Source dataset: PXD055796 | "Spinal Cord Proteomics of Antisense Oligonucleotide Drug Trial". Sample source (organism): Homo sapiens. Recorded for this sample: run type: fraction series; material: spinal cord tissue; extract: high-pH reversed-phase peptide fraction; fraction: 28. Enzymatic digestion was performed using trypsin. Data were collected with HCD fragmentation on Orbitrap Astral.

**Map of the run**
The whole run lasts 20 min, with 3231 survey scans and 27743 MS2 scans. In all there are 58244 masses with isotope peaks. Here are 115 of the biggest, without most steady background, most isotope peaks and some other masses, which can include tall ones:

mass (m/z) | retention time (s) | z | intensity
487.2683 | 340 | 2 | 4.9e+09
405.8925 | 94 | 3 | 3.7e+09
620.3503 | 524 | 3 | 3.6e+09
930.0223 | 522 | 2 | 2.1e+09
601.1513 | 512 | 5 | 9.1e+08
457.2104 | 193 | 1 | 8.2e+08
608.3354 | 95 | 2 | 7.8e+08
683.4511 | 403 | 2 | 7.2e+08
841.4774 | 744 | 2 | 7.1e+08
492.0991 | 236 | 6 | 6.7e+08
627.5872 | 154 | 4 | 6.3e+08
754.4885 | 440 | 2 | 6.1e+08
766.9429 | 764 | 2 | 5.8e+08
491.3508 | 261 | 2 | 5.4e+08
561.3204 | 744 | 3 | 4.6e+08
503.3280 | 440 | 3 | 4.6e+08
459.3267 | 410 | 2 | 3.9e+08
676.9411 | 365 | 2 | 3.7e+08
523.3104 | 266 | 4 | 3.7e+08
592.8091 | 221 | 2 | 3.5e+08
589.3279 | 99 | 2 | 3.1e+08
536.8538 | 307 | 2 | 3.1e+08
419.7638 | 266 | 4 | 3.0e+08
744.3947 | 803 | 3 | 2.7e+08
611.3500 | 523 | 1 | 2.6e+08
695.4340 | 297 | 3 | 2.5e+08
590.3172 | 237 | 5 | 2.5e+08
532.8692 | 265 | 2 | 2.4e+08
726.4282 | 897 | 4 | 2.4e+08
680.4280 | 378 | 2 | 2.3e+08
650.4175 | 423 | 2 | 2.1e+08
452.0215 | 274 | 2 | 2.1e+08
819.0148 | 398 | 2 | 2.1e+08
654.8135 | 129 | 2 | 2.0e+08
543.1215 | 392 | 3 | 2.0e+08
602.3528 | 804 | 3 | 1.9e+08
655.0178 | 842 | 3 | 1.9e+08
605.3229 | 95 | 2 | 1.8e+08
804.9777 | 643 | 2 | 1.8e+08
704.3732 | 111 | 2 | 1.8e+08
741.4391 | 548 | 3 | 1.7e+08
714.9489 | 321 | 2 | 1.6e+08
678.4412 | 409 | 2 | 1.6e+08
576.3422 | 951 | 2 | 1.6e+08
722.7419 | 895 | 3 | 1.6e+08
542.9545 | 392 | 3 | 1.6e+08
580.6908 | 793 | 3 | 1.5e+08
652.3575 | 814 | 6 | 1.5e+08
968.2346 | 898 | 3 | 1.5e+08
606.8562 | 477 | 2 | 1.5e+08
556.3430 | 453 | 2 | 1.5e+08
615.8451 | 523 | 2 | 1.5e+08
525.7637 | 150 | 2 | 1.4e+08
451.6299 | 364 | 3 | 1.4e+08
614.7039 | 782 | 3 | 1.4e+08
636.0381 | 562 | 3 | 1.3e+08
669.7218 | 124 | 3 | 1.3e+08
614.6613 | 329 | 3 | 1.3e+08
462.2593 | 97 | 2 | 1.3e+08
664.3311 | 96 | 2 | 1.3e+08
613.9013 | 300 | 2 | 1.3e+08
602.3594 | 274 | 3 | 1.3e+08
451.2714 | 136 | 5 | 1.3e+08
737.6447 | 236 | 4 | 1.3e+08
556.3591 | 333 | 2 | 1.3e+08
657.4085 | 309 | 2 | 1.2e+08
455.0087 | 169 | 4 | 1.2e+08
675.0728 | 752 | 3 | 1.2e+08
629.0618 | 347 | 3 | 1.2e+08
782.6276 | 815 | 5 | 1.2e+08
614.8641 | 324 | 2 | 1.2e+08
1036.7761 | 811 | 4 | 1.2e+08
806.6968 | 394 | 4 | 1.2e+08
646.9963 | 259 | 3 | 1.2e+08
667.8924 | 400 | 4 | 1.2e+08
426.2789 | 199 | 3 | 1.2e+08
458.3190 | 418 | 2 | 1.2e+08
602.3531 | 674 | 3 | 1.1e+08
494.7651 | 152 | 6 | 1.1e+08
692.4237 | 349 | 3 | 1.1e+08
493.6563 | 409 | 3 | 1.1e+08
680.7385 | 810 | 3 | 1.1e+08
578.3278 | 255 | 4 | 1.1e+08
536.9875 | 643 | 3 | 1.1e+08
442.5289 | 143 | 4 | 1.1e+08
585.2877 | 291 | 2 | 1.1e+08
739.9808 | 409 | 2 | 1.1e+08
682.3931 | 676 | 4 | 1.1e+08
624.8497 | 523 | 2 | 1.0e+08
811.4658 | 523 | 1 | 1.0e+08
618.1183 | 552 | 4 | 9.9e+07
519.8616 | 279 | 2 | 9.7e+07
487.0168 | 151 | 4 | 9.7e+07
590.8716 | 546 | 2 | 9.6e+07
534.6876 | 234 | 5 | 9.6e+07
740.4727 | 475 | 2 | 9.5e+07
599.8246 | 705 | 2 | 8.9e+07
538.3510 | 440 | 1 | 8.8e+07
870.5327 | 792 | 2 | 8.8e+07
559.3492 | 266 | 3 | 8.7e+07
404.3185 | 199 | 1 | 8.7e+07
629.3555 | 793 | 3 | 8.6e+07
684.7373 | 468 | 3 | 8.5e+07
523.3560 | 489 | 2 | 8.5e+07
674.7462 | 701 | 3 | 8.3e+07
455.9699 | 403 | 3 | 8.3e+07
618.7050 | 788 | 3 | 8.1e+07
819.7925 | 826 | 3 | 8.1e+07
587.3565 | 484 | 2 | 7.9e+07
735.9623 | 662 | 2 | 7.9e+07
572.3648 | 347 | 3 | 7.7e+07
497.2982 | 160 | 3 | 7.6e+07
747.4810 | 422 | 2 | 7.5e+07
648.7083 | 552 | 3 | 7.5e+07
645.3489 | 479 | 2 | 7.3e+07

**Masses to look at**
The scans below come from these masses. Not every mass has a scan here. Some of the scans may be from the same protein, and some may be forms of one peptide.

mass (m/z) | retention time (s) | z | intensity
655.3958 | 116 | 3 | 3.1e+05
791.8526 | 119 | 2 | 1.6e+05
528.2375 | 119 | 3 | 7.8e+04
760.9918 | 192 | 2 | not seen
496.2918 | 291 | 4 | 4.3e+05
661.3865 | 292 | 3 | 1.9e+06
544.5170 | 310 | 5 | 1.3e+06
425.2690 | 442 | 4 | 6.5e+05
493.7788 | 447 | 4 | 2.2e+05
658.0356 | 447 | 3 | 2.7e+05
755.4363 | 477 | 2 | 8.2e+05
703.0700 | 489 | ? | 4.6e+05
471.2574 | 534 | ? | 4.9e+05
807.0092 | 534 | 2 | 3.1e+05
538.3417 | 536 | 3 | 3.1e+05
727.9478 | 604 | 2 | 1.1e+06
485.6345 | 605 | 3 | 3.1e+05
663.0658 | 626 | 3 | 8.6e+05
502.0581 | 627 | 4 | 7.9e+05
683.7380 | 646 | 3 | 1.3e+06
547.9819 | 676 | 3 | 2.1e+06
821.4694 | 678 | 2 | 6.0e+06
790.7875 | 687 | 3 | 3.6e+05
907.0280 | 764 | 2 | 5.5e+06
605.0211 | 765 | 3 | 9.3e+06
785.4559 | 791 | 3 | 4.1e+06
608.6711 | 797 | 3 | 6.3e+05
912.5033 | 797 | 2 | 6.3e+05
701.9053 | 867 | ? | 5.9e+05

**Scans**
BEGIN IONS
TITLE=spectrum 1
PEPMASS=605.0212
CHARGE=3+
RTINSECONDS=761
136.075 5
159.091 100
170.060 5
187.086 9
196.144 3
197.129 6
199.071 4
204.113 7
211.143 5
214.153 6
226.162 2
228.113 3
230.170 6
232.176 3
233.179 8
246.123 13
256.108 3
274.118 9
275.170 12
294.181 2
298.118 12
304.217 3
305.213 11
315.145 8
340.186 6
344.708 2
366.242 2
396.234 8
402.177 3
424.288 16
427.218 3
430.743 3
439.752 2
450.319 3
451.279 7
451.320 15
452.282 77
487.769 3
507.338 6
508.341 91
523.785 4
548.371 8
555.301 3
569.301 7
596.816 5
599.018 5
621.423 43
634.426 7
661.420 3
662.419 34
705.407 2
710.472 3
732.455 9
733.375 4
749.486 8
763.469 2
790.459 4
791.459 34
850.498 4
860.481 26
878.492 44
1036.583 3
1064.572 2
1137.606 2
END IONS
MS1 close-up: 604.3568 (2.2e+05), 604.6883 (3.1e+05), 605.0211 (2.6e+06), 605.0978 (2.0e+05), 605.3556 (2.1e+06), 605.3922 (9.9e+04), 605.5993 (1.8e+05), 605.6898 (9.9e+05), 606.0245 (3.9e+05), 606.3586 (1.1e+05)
Matched peaks: 451.320 = y1, 226.162 = y1^2, 508.341 = y2, 621.423 = y3, 749.486 = y4, 452.282 = b1, 662.419 = b3, 791.459 = b4, 878.492 = b5, 1064.572 = b6, 732.455 = y4-NH3, 860.481 = b5-H2O, 424.288 = a1, 634.426 = a3, 763.469 = a4, 850.498 = a5, 1036.583 = a6, 599.018 = precursor-H2O^3, 211.143 = int(PL), 246.123 = int(SW-CO), 256.108 = int(SW-H2O), 274.118 = int(SW), 315.145 = int(WQ), 340.186 = int(PLE), 402.177 = int(SWQ), 427.218 = int(PLES), 159.091 = Imm-W, 305.213 = cleaved tag
Suggested sequence: [TMTpro]-FPLESWQIGK[TMTpro]
Reliability: very strong, 99%

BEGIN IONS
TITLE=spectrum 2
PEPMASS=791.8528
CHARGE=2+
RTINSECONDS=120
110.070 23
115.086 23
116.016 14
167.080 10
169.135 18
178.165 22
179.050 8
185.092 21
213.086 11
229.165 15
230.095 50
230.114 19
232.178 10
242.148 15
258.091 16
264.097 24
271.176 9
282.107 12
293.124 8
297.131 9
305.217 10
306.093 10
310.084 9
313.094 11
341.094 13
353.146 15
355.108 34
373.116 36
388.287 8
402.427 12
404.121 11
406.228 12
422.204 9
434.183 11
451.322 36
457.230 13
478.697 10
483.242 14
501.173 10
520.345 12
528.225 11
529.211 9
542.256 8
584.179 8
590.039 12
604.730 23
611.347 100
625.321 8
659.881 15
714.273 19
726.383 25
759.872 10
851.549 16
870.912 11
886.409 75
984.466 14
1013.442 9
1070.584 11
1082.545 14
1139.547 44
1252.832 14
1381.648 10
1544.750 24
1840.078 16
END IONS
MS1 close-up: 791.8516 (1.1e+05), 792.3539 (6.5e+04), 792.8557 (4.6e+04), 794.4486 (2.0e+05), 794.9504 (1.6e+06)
Matched peaks: 451.322 = y1, 611.347 = y2, 726.383 = y3, 886.409 = y4, 1082.545 = y6, 1139.547 = y7, 213.086 = b2, 373.116 = b3, 501.173 = b5, 355.108 = b3-H2O, 185.092 = a2
Suggested sequence: DPC[Carbamidomethyl]AGPVC[Carbamidomethyl]DC[Carbamidomethyl]K[TMTpro]
Reliability: very strong, 99%

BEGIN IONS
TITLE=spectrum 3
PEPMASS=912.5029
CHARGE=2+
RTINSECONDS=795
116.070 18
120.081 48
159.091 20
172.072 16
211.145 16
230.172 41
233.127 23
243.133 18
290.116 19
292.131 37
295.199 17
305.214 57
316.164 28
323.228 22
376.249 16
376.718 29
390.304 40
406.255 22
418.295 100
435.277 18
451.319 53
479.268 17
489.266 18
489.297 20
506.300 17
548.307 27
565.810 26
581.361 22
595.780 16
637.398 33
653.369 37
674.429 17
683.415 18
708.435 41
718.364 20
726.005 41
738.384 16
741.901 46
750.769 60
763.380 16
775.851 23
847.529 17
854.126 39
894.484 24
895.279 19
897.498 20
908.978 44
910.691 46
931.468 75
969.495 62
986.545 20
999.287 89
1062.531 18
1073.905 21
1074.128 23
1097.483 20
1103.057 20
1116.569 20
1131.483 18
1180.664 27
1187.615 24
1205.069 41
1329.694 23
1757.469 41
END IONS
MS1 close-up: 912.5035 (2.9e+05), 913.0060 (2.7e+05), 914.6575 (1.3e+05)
Matched peaks: 451.319 = y1, 637.398 = y2, 708.435 = y3, 986.545 = y5, 418.295 = b1, 581.361 = b2, 969.495 = b5, 1116.569 = b6, 1187.615 = b7, 390.304 = a1, 120.081 = Imm-F, 159.091 = Imm-W, 305.214 = cleaved tag
Suggested sequence: [TMTpro]-LYQEMFAWK[TMTpro]
Reliability: very strong, 99%

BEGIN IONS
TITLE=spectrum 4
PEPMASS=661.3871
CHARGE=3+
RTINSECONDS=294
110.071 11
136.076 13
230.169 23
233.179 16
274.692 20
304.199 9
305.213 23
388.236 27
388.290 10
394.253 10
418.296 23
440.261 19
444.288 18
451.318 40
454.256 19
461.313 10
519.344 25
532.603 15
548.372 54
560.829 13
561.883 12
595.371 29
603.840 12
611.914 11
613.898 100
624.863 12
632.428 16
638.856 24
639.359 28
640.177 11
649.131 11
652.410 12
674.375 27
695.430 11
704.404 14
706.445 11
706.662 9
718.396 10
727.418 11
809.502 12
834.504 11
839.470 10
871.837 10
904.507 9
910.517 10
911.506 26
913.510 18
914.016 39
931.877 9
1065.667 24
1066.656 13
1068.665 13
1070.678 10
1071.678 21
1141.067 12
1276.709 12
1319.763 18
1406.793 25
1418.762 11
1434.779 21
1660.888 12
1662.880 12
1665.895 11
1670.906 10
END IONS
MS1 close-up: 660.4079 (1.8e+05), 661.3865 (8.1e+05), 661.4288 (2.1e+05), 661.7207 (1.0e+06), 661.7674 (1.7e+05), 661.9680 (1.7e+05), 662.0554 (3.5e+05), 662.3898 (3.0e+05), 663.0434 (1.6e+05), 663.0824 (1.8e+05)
Matched peaks: 451.318 = y1, 548.372 = y2, 274.692 = y2^2, 706.445 = y4, 834.504 = y6, 461.313 = b1, 454.256 = b4^2, 1276.709 = b8, 638.856 = b8^2, 674.375 = b9^2, 1434.779 = b10, 1406.793 = y10-H2O, 727.418 = b3-NH3, 136.076 = Imm-Y, 305.213 = cleaved tag, 639.359 = b8^2 iso1
Suggested sequence: [TMTpro]-RPWYIQGAASPK[TMTpro]
Reliability: very strong, 99%

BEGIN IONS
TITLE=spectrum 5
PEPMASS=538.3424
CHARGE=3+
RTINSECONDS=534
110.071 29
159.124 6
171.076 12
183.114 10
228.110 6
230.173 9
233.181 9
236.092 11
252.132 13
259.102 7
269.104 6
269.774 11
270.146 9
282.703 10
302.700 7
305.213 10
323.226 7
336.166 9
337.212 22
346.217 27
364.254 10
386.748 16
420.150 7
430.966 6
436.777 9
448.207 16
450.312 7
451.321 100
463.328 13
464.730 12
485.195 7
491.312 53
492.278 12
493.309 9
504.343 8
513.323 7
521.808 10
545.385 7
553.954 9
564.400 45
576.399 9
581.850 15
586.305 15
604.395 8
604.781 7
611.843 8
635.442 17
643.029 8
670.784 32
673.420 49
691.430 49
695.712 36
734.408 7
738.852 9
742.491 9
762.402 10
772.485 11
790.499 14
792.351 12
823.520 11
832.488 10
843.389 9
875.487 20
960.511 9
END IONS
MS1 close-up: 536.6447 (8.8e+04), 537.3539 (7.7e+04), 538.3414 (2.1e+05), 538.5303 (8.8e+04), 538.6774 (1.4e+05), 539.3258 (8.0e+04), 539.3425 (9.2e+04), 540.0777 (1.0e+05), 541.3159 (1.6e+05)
Matched peaks: 451.321 = y1, 564.400 = y2, 282.703 = y2^2, 635.442 = y3, 823.520 = y5, 337.212 = y7^3, 491.312 = b2, 604.395 = b3, 691.430 = b4, 790.499 = b5, 673.420 = b4-H2O, 772.485 = b5-H2O, 364.254 = a1, 463.328 = a2, 576.399 = a3, 305.213 = cleaved tag
Suggested sequence: [TMTpro]-SVISVTSALK[TMTpro]
Reliability: very strong, 99%

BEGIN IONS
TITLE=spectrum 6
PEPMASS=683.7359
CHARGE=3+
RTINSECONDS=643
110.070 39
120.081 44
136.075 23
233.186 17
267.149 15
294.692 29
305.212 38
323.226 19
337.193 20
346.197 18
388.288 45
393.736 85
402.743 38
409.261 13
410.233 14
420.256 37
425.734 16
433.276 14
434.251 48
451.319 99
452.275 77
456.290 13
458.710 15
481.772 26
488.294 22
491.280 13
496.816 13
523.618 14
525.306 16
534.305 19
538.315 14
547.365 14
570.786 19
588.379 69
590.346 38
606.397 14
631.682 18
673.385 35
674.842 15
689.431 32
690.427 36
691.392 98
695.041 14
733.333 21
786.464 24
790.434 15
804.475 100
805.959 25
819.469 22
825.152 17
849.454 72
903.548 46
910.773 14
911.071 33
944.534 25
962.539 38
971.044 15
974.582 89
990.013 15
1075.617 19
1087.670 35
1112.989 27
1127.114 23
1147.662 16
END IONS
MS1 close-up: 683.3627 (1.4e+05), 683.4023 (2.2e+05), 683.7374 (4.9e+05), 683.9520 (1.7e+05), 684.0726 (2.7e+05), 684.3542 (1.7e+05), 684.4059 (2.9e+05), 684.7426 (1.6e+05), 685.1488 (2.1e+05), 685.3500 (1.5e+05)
Matched peaks: 451.319 = y1, 588.379 = y2, 294.692 = y2^2, 689.431 = y3, 849.454 = y4, 962.539 = y5, 481.772 = y5^2, 1075.617 = y6, 538.315 = y6^2, 434.251 = b1, 491.280 = b2, 590.346 = b3, 691.392 = b4, 804.475 = b5, 903.548 = b6, 974.582 = b7, 1087.670 = b8, 944.534 = y5-H2O, 673.385 = b4-H2O, 786.464 = b5-H2O, 110.070 = Imm-H, 305.212 = cleaved tag
Suggested sequence: [TMTpro]-EGVTLVAILC[Carbamidomethyl]THK[TMTpro]
Reliability: very strong, 99%

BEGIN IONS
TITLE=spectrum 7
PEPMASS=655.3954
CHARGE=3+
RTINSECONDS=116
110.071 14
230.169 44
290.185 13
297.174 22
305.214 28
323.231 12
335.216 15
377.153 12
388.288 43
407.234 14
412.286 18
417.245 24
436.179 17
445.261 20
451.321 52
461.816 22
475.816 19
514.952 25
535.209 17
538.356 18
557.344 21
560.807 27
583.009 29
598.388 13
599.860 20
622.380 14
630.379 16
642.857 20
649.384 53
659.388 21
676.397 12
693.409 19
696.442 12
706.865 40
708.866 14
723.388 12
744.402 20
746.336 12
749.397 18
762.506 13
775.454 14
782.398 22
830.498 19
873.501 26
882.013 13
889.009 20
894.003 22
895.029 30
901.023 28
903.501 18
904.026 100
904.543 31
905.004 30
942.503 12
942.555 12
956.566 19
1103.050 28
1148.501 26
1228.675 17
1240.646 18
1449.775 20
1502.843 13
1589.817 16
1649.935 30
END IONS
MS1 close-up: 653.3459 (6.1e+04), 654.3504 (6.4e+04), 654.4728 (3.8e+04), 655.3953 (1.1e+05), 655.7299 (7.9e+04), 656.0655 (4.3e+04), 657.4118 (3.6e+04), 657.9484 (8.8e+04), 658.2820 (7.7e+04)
Matched peaks: 451.321 = y1, 693.409 = y3, 475.816 = b3^2, 557.344 = b4^2, 676.397 = y3-NH3, 417.245 = y5-H2O^2, 649.384 = precursor-H2O^3, 305.214 = cleaved tag
Suggested sequence: [TMTpro]-K[TMTpro]NVYSANQK[TMTpro]
Reliability: strong, 90%

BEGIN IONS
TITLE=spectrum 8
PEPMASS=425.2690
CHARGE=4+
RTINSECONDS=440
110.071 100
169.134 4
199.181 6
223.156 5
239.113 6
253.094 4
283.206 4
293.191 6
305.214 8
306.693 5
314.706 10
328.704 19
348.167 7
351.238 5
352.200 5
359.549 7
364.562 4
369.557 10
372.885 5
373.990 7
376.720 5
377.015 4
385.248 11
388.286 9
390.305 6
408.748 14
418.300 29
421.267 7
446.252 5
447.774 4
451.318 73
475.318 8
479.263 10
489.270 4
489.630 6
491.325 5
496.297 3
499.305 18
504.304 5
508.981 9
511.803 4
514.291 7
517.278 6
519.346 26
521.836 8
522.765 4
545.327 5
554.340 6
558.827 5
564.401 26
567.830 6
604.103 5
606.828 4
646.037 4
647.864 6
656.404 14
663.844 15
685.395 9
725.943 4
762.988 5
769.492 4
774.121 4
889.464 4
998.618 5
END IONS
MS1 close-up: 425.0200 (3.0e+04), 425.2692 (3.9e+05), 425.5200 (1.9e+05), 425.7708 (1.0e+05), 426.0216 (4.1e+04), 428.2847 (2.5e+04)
Matched peaks: 451.318 = y1, 564.401 = y2, 351.238 = y3^2, 408.748 = y4^2, 521.836 = y6^2, 418.300 = b1, 519.346 = b2, 656.404 = b3, 328.704 = b3^2, 769.492 = b4, 385.248 = b4^2, 499.305 = b6^2, 567.830 = b7^2, 558.827 = b7-H2O^2, 390.305 = a1, 239.113 = int(TH), 253.094 = int(DH), 352.200 = int(THL), 479.263 = int(HLID), 110.071 = Imm-H, 305.214 = cleaved tag
Suggested sequence: [TMTpro]-LTHLIDHLK[TMTpro]
Reliability: very strong, 99%

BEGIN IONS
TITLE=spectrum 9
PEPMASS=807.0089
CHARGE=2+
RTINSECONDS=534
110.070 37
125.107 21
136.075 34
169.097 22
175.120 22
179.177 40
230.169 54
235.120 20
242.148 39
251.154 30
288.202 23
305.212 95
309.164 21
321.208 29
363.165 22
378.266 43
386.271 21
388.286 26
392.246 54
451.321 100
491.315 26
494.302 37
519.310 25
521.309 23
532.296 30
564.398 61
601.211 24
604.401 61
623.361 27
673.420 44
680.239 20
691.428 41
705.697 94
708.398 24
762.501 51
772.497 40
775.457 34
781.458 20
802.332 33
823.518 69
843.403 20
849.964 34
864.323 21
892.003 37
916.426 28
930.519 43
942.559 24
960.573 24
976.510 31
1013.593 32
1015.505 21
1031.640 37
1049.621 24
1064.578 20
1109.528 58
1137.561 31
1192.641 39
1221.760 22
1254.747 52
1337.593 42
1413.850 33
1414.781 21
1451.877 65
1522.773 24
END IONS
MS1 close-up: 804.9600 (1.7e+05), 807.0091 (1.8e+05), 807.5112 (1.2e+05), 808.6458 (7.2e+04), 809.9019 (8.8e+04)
Same neutral mass as scan 5, at another charge and at about the same time. Recurring here: scan 5's b2, b3, b4, y1, y2 and y5.
Matched peaks: 451.321 = y1, 564.398 = y2, 823.518 = y5, 1221.760 = y9, 392.246 = b1, 491.315 = b2, 604.401 = b3, 691.428 = b4, 1049.621 = b8, 673.420 = b4-H2O, 772.497 = b5-H2O, 960.573 = b7-H2O, 305.212 = cleaved tag
Suggested sequence: [TMTpro]-SVISVTSALK[TMTpro]
Reliability: very strong, 99%

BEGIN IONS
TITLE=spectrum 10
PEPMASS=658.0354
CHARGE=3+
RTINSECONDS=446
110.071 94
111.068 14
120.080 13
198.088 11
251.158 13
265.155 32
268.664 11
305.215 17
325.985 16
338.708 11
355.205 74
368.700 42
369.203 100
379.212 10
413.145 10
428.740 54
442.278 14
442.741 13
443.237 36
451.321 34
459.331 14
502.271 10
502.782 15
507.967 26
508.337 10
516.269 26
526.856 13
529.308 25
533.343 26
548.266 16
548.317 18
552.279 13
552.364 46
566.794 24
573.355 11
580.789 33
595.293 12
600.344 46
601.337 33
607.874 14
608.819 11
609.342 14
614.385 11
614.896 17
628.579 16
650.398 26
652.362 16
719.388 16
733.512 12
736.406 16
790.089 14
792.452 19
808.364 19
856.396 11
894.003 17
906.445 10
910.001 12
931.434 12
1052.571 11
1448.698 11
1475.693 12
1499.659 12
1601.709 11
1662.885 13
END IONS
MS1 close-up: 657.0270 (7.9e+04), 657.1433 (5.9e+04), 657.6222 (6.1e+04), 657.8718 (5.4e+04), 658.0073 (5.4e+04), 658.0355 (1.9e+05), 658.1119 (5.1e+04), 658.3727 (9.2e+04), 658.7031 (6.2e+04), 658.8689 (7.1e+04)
Matched peaks: 451.321 = y1, 552.364 = y2, 442.278 = b1, 529.308 = b2, 265.155 = b2^2, 600.344 = b3, 369.203 = b4^2, 442.741 = b5^2, 516.269 = b6^2, 580.789 = b7^2, 609.342 = y7-H2O^2, 719.388 = b4-H2O, 652.362 = precursor-NH3^3, 110.071 = Imm-H, 120.080 = Imm-F, 305.215 = cleaved tag
Suggested sequence: [TMTpro]-HSAHFFEFLTK[TMTpro]
Reliability: very strong, 99%

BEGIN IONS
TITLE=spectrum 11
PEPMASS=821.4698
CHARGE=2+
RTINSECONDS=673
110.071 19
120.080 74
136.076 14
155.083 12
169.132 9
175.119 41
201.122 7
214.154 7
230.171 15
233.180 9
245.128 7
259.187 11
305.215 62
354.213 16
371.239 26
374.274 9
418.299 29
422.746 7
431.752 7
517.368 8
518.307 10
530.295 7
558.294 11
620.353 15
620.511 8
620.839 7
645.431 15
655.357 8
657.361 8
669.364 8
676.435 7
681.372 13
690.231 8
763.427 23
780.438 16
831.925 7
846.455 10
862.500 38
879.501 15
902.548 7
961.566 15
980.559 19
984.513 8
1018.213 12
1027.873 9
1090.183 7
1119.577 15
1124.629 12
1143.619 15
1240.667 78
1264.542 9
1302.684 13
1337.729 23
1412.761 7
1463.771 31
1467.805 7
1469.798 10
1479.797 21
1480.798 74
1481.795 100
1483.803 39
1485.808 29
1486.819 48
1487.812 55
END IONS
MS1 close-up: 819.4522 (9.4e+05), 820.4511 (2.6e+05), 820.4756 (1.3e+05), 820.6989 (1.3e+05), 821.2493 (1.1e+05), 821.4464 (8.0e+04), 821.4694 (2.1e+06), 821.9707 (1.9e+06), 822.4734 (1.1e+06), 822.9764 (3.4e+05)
Matched peaks: 175.119 = y1, 371.239 = y3, 518.307 = y4, 681.372 = y5, 780.438 = y6, 879.501 = y7, 980.559 = y8, 1143.619 = y9, 1240.667 = y10, 620.839 = y10^2, 763.427 = b4, 862.500 = b5, 961.566 = b6, 1124.629 = b7, 1467.805 = b10, 354.213 = y3-NH3, 374.274 = a1, 120.080 = Imm-F, 136.076 = Imm-Y, 305.215 = cleaved tag
Suggested sequence: [TMTpro]-PPYTVVYFPVR
Reliability: very strong, 99%

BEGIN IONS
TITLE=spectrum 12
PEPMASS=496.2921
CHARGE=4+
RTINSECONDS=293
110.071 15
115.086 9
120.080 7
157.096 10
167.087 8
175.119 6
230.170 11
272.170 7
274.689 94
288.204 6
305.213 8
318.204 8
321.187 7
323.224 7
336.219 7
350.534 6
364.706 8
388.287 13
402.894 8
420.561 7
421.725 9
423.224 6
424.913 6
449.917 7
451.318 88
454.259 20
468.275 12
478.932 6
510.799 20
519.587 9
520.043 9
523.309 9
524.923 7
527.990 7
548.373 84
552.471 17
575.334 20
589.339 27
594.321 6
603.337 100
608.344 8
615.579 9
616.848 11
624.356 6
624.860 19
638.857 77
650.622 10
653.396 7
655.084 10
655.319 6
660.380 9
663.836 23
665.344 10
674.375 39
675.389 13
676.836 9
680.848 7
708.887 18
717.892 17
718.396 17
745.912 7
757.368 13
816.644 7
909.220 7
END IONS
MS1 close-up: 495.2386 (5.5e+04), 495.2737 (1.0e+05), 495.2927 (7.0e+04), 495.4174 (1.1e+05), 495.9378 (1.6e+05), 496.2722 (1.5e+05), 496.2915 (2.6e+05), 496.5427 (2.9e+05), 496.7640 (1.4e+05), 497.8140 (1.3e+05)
Same neutral mass as scan 4, in a different charge state and at about the same time. The peaks in common include scan 4's b4^2, b8^2, b9^2, y1, y2 and y2^2.
Matched peaks: 451.318 = y1, 548.373 = y2, 274.689 = y2^2, 318.204 = y3^2, 454.259 = b4^2, 510.799 = b5^2, 603.337 = b7^2, 638.857 = b8^2, 674.375 = b9^2, 717.892 = b10^2, 708.887 = b10-H2O^2, 305.213 = cleaved tag, 718.396 = b10^2 iso1
Suggested sequence: [TMTpro]-RPWYIQGAASPK[TMTpro]
Reliability: very strong, 99%

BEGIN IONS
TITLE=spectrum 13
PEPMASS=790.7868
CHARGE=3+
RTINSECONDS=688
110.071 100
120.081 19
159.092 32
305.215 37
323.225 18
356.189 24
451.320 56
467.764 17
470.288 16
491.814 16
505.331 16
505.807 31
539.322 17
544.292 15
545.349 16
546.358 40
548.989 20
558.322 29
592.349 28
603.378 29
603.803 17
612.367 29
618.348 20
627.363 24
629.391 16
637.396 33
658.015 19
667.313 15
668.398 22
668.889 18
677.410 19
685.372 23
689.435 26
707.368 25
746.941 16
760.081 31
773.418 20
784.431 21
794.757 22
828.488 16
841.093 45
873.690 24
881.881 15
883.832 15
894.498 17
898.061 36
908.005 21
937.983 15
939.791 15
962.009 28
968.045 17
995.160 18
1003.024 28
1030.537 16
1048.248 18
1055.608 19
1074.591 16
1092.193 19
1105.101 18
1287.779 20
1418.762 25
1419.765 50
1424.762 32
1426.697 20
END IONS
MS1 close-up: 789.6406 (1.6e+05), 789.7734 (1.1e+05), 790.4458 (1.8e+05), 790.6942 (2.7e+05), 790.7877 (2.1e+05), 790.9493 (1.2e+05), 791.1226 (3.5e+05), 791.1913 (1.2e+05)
Matched peaks: 1074.591 = y10, 546.358 = b2, 603.378 = b3, 828.488 = b5, 1055.608 = b7, 784.431 = y8-CH4SO, 305.215 = cleaved tag
Suggested sequence: [TMTpro]-QLGPQVQQIILVSPM[Oxidation]GVSR
Reliability: strong, 90%

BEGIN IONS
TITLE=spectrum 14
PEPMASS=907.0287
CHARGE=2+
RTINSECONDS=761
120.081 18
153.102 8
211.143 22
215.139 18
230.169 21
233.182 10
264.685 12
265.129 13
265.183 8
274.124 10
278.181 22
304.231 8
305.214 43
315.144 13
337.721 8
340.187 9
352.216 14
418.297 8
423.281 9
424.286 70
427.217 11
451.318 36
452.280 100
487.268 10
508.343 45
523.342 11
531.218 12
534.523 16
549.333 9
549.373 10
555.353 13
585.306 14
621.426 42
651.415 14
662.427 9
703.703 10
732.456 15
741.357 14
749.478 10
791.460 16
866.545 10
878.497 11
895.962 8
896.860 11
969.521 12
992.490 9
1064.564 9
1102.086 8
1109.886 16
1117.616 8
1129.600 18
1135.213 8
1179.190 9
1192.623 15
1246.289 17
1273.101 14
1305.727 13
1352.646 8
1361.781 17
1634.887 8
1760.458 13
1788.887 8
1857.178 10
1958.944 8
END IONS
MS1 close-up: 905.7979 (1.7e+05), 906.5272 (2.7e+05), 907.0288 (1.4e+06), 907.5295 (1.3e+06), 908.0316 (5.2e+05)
Same neutral mass as scan 1, in a different charge state and at about the same time. The peaks in common include scan 1's b3, b4, b5, b6, y1, y2, y3 and y4.
Matched peaks: 451.318 = y1, 508.343 = y2, 621.426 = y3, 749.478 = y4, 1361.781 = y9, 452.280 = b1, 549.333 = b2, 662.427 = b3, 791.460 = b4, 878.497 = b5, 1064.564 = b6, 1192.623 = b7, 1305.727 = b8, 732.456 = y4-NH3, 424.286 = a1, 211.143 = int(PL), 315.144 = int(WQ), 340.187 = int(PLE), 427.217 = int(PLES), 531.218 = int(ESWQ), 741.357 = int(PLESWQ), 120.081 = Imm-F, 305.214 = cleaved tag
Suggested sequence: [TMTpro]-FPLESWQIGK[TMTpro]
Reliability: very strong, 99%

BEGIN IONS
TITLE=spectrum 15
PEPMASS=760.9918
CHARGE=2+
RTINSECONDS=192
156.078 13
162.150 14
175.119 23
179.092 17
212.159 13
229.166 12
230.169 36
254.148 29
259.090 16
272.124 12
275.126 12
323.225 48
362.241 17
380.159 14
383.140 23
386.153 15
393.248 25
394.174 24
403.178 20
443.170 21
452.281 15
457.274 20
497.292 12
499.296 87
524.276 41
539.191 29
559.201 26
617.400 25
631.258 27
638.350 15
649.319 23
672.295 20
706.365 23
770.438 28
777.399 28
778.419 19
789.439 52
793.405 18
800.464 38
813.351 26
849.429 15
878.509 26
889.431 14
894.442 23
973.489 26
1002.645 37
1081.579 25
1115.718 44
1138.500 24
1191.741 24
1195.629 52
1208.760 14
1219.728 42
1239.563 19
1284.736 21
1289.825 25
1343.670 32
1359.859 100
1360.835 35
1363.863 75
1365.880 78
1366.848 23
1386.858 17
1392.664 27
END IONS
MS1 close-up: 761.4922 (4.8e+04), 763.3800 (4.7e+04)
Matched peaks: 175.119 = y1, 499.296 = y4, 1002.645 = y6, 1115.718 = y7, 617.400 = b6^2
Suggested sequence: [TMTpro]-TLAK[TMTpro]PNIR
Reliability: strong, 90%

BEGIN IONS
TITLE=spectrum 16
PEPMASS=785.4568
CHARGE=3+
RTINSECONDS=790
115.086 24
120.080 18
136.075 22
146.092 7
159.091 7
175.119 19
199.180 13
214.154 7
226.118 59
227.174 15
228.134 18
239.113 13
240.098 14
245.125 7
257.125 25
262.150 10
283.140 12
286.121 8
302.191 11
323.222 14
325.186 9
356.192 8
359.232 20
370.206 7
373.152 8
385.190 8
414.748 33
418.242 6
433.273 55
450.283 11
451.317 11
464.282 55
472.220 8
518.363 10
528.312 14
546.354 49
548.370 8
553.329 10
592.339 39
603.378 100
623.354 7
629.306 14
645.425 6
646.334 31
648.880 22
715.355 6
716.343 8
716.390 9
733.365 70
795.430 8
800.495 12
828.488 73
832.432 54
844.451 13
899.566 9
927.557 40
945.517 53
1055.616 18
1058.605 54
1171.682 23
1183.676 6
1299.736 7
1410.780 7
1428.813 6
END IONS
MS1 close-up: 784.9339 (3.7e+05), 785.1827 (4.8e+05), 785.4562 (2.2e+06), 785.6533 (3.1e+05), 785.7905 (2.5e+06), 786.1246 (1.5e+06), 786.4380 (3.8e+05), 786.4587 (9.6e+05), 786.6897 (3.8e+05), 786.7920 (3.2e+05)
Against scan 13, this peptide measures about 15.99 Da lighter. Recurring here: scan 13's b2, b3, b5 and b7. Moved by the same mass: scan 13's y10 to 1058.605.
Matched peaks: 175.119 = y1, 262.150 = y2, 418.242 = y4, 646.334 = y6, 733.365 = y7, 832.432 = y8, 945.517 = y9, 1058.605 = y10, 1171.682 = y11, 1299.736 = y12, 433.273 = b1, 546.354 = b2, 603.378 = b3, 828.488 = b5, 927.557 = b6, 1055.616 = b7, 1183.676 = b8, 245.125 = y2-NH3, 629.306 = y6-NH3, 715.355 = y7-H2O, 716.343 = y7-NH3, 1410.780 = y13-NH3, 518.363 = a2, 800.495 = a5, 899.566 = a6, 199.180 = int(II-CO), 226.118 = int(PQ), 227.174 = int(II), 228.134 = int(QV), 257.125 = int(QQ), 283.140 = int(GPQ), 286.121 = int(PMG), 325.186 = int(PQV), 356.192 = int(QVQ), 370.206 = int(QQI), 373.152 = int(SPMG), 385.190 = int(PMGV), 472.220 = int(PMGVS)
Suggested sequence: [TMTpro]-QLGPQVQQIILVSPMGVSR
Reliability: very strong, 99%

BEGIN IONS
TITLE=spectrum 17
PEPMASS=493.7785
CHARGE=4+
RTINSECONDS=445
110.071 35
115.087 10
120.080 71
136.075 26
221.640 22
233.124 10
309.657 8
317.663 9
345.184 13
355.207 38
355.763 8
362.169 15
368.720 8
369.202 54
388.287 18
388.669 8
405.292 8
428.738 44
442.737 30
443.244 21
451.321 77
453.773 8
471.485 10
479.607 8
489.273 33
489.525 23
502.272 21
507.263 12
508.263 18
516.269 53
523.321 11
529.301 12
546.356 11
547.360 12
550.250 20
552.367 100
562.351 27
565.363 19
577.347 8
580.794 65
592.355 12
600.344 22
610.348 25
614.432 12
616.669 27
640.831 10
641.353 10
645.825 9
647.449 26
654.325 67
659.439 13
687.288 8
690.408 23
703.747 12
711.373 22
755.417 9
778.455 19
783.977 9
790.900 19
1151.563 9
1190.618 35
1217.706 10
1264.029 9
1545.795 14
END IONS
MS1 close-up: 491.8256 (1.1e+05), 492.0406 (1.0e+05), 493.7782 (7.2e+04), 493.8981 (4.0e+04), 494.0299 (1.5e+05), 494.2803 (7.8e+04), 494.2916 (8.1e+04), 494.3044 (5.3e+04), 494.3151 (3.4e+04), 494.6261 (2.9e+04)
The same neutral mass as scan 10, in a different charge state and at about the same time. Recurring here: scan 10's b2, b3, b4^2, b5^2, b6^2, b7^2, y1 and y2.
Matched peaks: 451.321 = y1, 552.367 = y2, 221.640 = b1^2, 529.301 = b2, 600.344 = b3, 369.202 = b4^2, 442.737 = b5^2, 516.269 = b6^2, 580.794 = b7^2, 654.325 = b8^2, 647.449 = y3-H2O, 1217.706 = y7-H2O, 507.263 = b6-H2O^2, 489.273 = precursor-H2O^4, 489.525 = precursor-NH3^4, 110.071 = Imm-H, 120.080 = Imm-F
Suggested sequence: [TMTpro]-HSAHFFEFLTK[TMTpro]
Reliability: very strong, 99%

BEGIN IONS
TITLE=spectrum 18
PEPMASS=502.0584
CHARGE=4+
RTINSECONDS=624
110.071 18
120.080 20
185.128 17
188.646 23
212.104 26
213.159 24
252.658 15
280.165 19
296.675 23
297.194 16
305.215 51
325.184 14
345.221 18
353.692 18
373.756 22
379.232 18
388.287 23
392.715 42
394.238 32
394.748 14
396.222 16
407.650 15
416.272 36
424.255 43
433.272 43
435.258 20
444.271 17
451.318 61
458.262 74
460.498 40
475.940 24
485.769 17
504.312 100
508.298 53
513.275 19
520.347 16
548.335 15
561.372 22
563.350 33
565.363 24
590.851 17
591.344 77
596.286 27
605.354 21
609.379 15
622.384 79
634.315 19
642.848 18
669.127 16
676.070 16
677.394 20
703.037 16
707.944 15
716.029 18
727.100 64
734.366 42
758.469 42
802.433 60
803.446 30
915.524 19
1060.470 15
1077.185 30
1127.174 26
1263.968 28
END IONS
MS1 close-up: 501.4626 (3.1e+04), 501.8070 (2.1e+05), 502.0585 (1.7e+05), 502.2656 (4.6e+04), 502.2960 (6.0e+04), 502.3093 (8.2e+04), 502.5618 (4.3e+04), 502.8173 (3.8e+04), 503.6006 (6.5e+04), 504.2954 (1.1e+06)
Matched peaks: 451.318 = y1, 565.363 = y2, 622.384 = y3, 433.272 = b1, 504.312 = b2, 591.344 = b3, 802.433 = b5, 915.524 = b6, 548.335 = y2-NH3, 605.354 = y3-NH3, 563.350 = a3, 424.255 = int(PNIV), 305.215 = cleaved tag
Suggested sequence: [TMTpro]-QASPNIVIALAGNK[TMTpro] picked at isotope +1
Reliability: very strong, 99%

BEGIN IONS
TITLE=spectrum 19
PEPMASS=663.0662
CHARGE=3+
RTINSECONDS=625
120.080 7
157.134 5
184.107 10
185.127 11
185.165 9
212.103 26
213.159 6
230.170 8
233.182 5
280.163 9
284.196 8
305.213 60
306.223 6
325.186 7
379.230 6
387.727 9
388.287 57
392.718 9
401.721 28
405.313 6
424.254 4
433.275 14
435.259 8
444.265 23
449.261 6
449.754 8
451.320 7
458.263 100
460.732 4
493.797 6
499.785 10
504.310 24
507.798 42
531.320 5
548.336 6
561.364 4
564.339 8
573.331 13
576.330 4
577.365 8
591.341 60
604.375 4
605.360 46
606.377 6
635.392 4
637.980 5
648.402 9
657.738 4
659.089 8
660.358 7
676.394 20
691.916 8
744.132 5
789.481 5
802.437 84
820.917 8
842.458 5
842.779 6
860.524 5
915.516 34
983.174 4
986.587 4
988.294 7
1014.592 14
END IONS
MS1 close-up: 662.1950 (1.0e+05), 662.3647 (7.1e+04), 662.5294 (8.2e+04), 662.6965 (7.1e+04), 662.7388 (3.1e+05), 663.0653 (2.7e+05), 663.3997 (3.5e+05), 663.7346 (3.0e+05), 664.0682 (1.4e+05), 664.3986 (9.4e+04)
Matched peaks: 451.320 = y1, 548.336 = y2, 605.360 = y3, 676.394 = y4, 789.481 = y5, 860.524 = y6, 433.275 = b1, 504.310 = b2, 591.341 = b3, 802.437 = b5, 915.516 = b6, 1014.592 = b7, 573.331 = b3-H2O, 284.196 = int(VIA), 325.186 = int(PNI), 424.254 = int(PNIV), 305.213 = cleaved tag
Suggested sequence: [TMTpro]-QASPNIVIALAGN[Ammonia-loss]K[TMTpro]
Reliability: moderate, 75%

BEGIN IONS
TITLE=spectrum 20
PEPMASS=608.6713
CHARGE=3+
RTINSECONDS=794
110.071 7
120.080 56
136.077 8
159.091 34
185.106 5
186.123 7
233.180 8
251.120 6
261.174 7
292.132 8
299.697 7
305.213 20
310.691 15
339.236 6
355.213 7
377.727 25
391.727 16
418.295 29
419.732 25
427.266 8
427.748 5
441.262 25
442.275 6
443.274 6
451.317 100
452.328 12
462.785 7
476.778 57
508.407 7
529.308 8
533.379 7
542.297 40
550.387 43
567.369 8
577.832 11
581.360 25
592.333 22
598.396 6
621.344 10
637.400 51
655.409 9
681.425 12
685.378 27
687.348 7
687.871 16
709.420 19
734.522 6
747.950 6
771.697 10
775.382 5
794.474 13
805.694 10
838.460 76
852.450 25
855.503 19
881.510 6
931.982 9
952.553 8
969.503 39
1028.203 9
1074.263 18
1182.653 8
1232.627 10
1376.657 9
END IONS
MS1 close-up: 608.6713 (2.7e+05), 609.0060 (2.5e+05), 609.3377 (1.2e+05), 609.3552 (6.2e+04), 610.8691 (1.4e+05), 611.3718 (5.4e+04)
Same neutral mass as scan 3, at another charge and at about the same time. Recurring here: scan 3's b1, b2, b5, y1 and y2.
Matched peaks: 451.317 = y1, 637.400 = y2, 855.503 = y4, 418.295 = b1, 581.360 = b2, 709.420 = b3, 838.460 = b4, 969.503 = b5, 310.691 = y2-NH3^2, 681.425 = a3, 120.080 = Imm-F, 136.077 = Imm-Y, 159.091 = Imm-W, 305.213 = cleaved tag
Suggested sequence: [TMTpro]-LYQEMFAWK[TMTpro]
Reliability: very strong, 99%

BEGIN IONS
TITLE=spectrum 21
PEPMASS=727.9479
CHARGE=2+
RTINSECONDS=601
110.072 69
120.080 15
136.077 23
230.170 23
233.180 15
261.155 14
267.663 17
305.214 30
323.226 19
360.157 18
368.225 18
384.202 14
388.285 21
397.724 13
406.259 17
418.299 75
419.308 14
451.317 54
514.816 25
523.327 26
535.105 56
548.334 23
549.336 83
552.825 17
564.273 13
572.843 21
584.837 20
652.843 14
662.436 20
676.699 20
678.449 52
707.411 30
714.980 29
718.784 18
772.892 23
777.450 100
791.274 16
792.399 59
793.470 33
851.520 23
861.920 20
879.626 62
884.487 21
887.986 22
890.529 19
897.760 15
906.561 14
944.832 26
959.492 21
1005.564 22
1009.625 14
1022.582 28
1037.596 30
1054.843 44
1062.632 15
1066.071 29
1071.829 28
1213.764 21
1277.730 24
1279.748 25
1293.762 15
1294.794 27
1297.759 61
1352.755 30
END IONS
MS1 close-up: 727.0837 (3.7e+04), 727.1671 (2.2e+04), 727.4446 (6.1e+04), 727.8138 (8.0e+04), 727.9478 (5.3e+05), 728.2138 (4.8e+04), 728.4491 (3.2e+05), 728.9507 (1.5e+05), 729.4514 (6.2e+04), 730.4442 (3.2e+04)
Matched peaks: 451.317 = y1, 678.449 = y3, 793.470 = y4, 906.561 = y5, 1037.596 = y6, 418.299 = b1, 549.336 = b2, 662.436 = b3, 777.450 = b4, 890.529 = b5, 548.334 = y2-NH3, 360.157 = int(MLD), 305.214 = cleaved tag
Suggested sequence: [TMTpro]-LMLDLNK[TMTpro]
Reliability: very strong, 99%

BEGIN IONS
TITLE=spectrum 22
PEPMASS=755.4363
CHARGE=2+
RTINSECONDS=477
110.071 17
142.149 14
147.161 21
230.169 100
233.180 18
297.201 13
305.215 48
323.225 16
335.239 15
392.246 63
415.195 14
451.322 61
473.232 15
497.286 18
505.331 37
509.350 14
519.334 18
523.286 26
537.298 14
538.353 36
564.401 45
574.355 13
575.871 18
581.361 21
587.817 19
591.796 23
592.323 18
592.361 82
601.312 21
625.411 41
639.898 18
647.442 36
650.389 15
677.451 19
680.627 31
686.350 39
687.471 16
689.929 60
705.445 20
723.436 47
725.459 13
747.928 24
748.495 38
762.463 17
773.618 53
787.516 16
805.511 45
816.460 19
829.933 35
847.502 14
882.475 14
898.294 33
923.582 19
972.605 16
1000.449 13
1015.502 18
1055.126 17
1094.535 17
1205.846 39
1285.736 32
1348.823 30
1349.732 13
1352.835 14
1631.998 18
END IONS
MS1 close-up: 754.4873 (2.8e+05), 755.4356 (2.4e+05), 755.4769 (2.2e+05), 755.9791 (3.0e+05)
Matched peaks: 451.322 = y1, 564.401 = y2, 392.246 = b1, 523.286 = b2, 686.350 = b3, 647.442 = y3-CH4SO, 882.475 = b5-CH4SO, 723.436 = precursor-CH4SO^2, 305.215 = cleaved tag
Suggested sequence: [TMTpro]-SMYLM[Oxidation]IK[TMTpro]
Reliability: strong, 90%

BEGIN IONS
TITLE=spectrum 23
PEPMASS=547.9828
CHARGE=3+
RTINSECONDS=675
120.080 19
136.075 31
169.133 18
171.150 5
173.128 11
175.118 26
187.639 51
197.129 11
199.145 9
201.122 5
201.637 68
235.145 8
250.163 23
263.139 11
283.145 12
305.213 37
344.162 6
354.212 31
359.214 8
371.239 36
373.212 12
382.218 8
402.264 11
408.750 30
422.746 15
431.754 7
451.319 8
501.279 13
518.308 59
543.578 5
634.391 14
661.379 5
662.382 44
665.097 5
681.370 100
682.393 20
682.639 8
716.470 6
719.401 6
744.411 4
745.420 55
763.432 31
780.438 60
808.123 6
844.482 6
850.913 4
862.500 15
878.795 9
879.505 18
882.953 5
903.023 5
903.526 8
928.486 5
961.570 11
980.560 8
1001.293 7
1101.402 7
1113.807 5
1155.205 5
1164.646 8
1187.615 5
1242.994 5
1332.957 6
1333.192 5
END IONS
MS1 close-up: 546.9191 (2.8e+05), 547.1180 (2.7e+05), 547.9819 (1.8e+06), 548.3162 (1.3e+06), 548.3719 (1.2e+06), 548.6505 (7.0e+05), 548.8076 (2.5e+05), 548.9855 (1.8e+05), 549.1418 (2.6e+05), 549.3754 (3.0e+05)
The same neutral mass as scan 11, at another charge and at about the same time. The peaks in common include that scan's b6, y1, y3, y4, y5, y6, y7 and y8.
Matched peaks: 175.118 = y1, 371.239 = y3, 518.308 = y4, 681.370 = y5, 780.438 = y6, 879.505 = y7, 980.560 = y8, 402.264 = b1, 662.382 = b3, 763.432 = b4, 862.500 = b5, 961.570 = b6, 354.212 = y3-NH3, 501.279 = y4-NH3, 745.420 = b4-H2O, 844.482 = b5-H2O, 634.391 = a3, 169.133 = int(PV-CO), 171.150 = int(VV-CO), 173.128 = int(TV-CO), 197.129 = int(PV), 199.145 = int(VV), 201.122 = int(TV), 235.145 = int(VY-CO), 263.139 = int(VY), 120.080 = Imm-F, 136.075 = Imm-Y, 305.213 = cleaved tag
Suggested sequence: [TMTpro]-PPYTVVYFPVR
Reliability: very strong, 99%

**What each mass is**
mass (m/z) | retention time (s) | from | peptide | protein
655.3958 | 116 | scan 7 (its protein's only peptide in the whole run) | [TMTpro]-K[TMTpro]NVYSANQK[TMTpro] | PLIN2 (rests on one peptide)
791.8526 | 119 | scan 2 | DPC[Carbamidomethyl]AGPVC[Carbamidomethyl]DC[Carbamidomethyl]K[TMTpro] | CACNA2D1
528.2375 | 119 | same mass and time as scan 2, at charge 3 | DPC[Carbamidomethyl]AGPVC[Carbamidomethyl]DC[Carbamidomethyl]K[TMTpro] | CACNA2D1
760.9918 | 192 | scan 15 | [TMTpro]-TLAK[TMTpro]PNIR | HADHB
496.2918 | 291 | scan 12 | [TMTpro]-RPWYIQGAASPK[TMTpro] | CACNA2D1
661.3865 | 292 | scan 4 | [TMTpro]-RPWYIQGAASPK[TMTpro] | CACNA2D1
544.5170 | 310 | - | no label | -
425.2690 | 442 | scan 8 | [TMTpro]-LTHLIDHLK[TMTpro] | PCM1
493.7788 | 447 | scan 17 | [TMTpro]-HSAHFFEFLTK[TMTpro] | DDT (or a close relative)
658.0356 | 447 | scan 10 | [TMTpro]-HSAHFFEFLTK[TMTpro] | DDT (or a close relative)
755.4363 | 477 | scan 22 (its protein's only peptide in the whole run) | [TMTpro]-SMYLM[Oxidation]IK[TMTpro] | BDH2 (rests on one peptide)
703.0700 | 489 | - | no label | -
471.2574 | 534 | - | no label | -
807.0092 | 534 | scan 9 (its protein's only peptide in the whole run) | [TMTpro]-SVISVTSALK[TMTpro] | NEK1 (rests on one peptide)
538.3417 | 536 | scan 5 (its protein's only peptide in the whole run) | [TMTpro]-SVISVTSALK[TMTpro] | NEK1 (rests on one peptide)
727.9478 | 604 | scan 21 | [TMTpro]-LMLDLNK[TMTpro] | HADHB
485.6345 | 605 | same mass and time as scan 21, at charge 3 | [TMTpro]-LMLDLNK[TMTpro] | HADHB
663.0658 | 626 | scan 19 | [TMTpro]-QASPNIVIALAGN[Ammonia-loss]K[TMTpro] (uncertain) | RAB5C, if the peptide is right
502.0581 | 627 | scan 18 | [TMTpro]-QASPNIVIALAGNK[TMTpro] picked at isotope +1 | RAB5C
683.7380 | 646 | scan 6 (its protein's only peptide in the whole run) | [TMTpro]-EGVTLVAILC[Carbamidomethyl]THK[TMTpro] | PNKD (rests on one peptide)
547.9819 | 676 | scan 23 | [TMTpro]-PPYTVVYFPVR | GSTP1
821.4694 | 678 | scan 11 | [TMTpro]-PPYTVVYFPVR | GSTP1
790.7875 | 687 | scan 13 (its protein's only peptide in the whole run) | [TMTpro]-QLGPQVQQIILVSPM[Oxidation]GVSR | USO1 (rests on one peptide)
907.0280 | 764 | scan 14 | [TMTpro]-FPLESWQIGK[TMTpro] | DDT
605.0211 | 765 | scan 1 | [TMTpro]-FPLESWQIGK[TMTpro] | DDT
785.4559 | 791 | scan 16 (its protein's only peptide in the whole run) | [TMTpro]-QLGPQVQQIILVSPMGVSR | USO1 (rests on one peptide)
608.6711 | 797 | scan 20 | [TMTpro]-LYQEMFAWK[TMTpro] | DYNC1H1
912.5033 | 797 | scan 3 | [TMTpro]-LYQEMFAWK[TMTpro] | DYNC1H1
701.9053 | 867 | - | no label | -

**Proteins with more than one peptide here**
- Scans 1, 10, 14 and 17: 2 peptides of D-dopachrome decarboxylase (DDT, P30046). These scans cover residues 77-87 and 101-110 of its 118 residues. 1 of the peptides could also come from a close relative.
- Scans 2, 4 and 12: 2 peptides of Voltage-dependent calcium channel subunit alpha-2/delta-1 (CACNA2D1, P54289). These scans cover residues 241-252 and 832-842 of its 1103 residues.
- Scans 15 and 21: 2 peptides of Trifunctional enzyme subunit beta, mitochondrial (HADHB, P55084). These scans cover residues 45-52 and 182-188 of its 474 residues.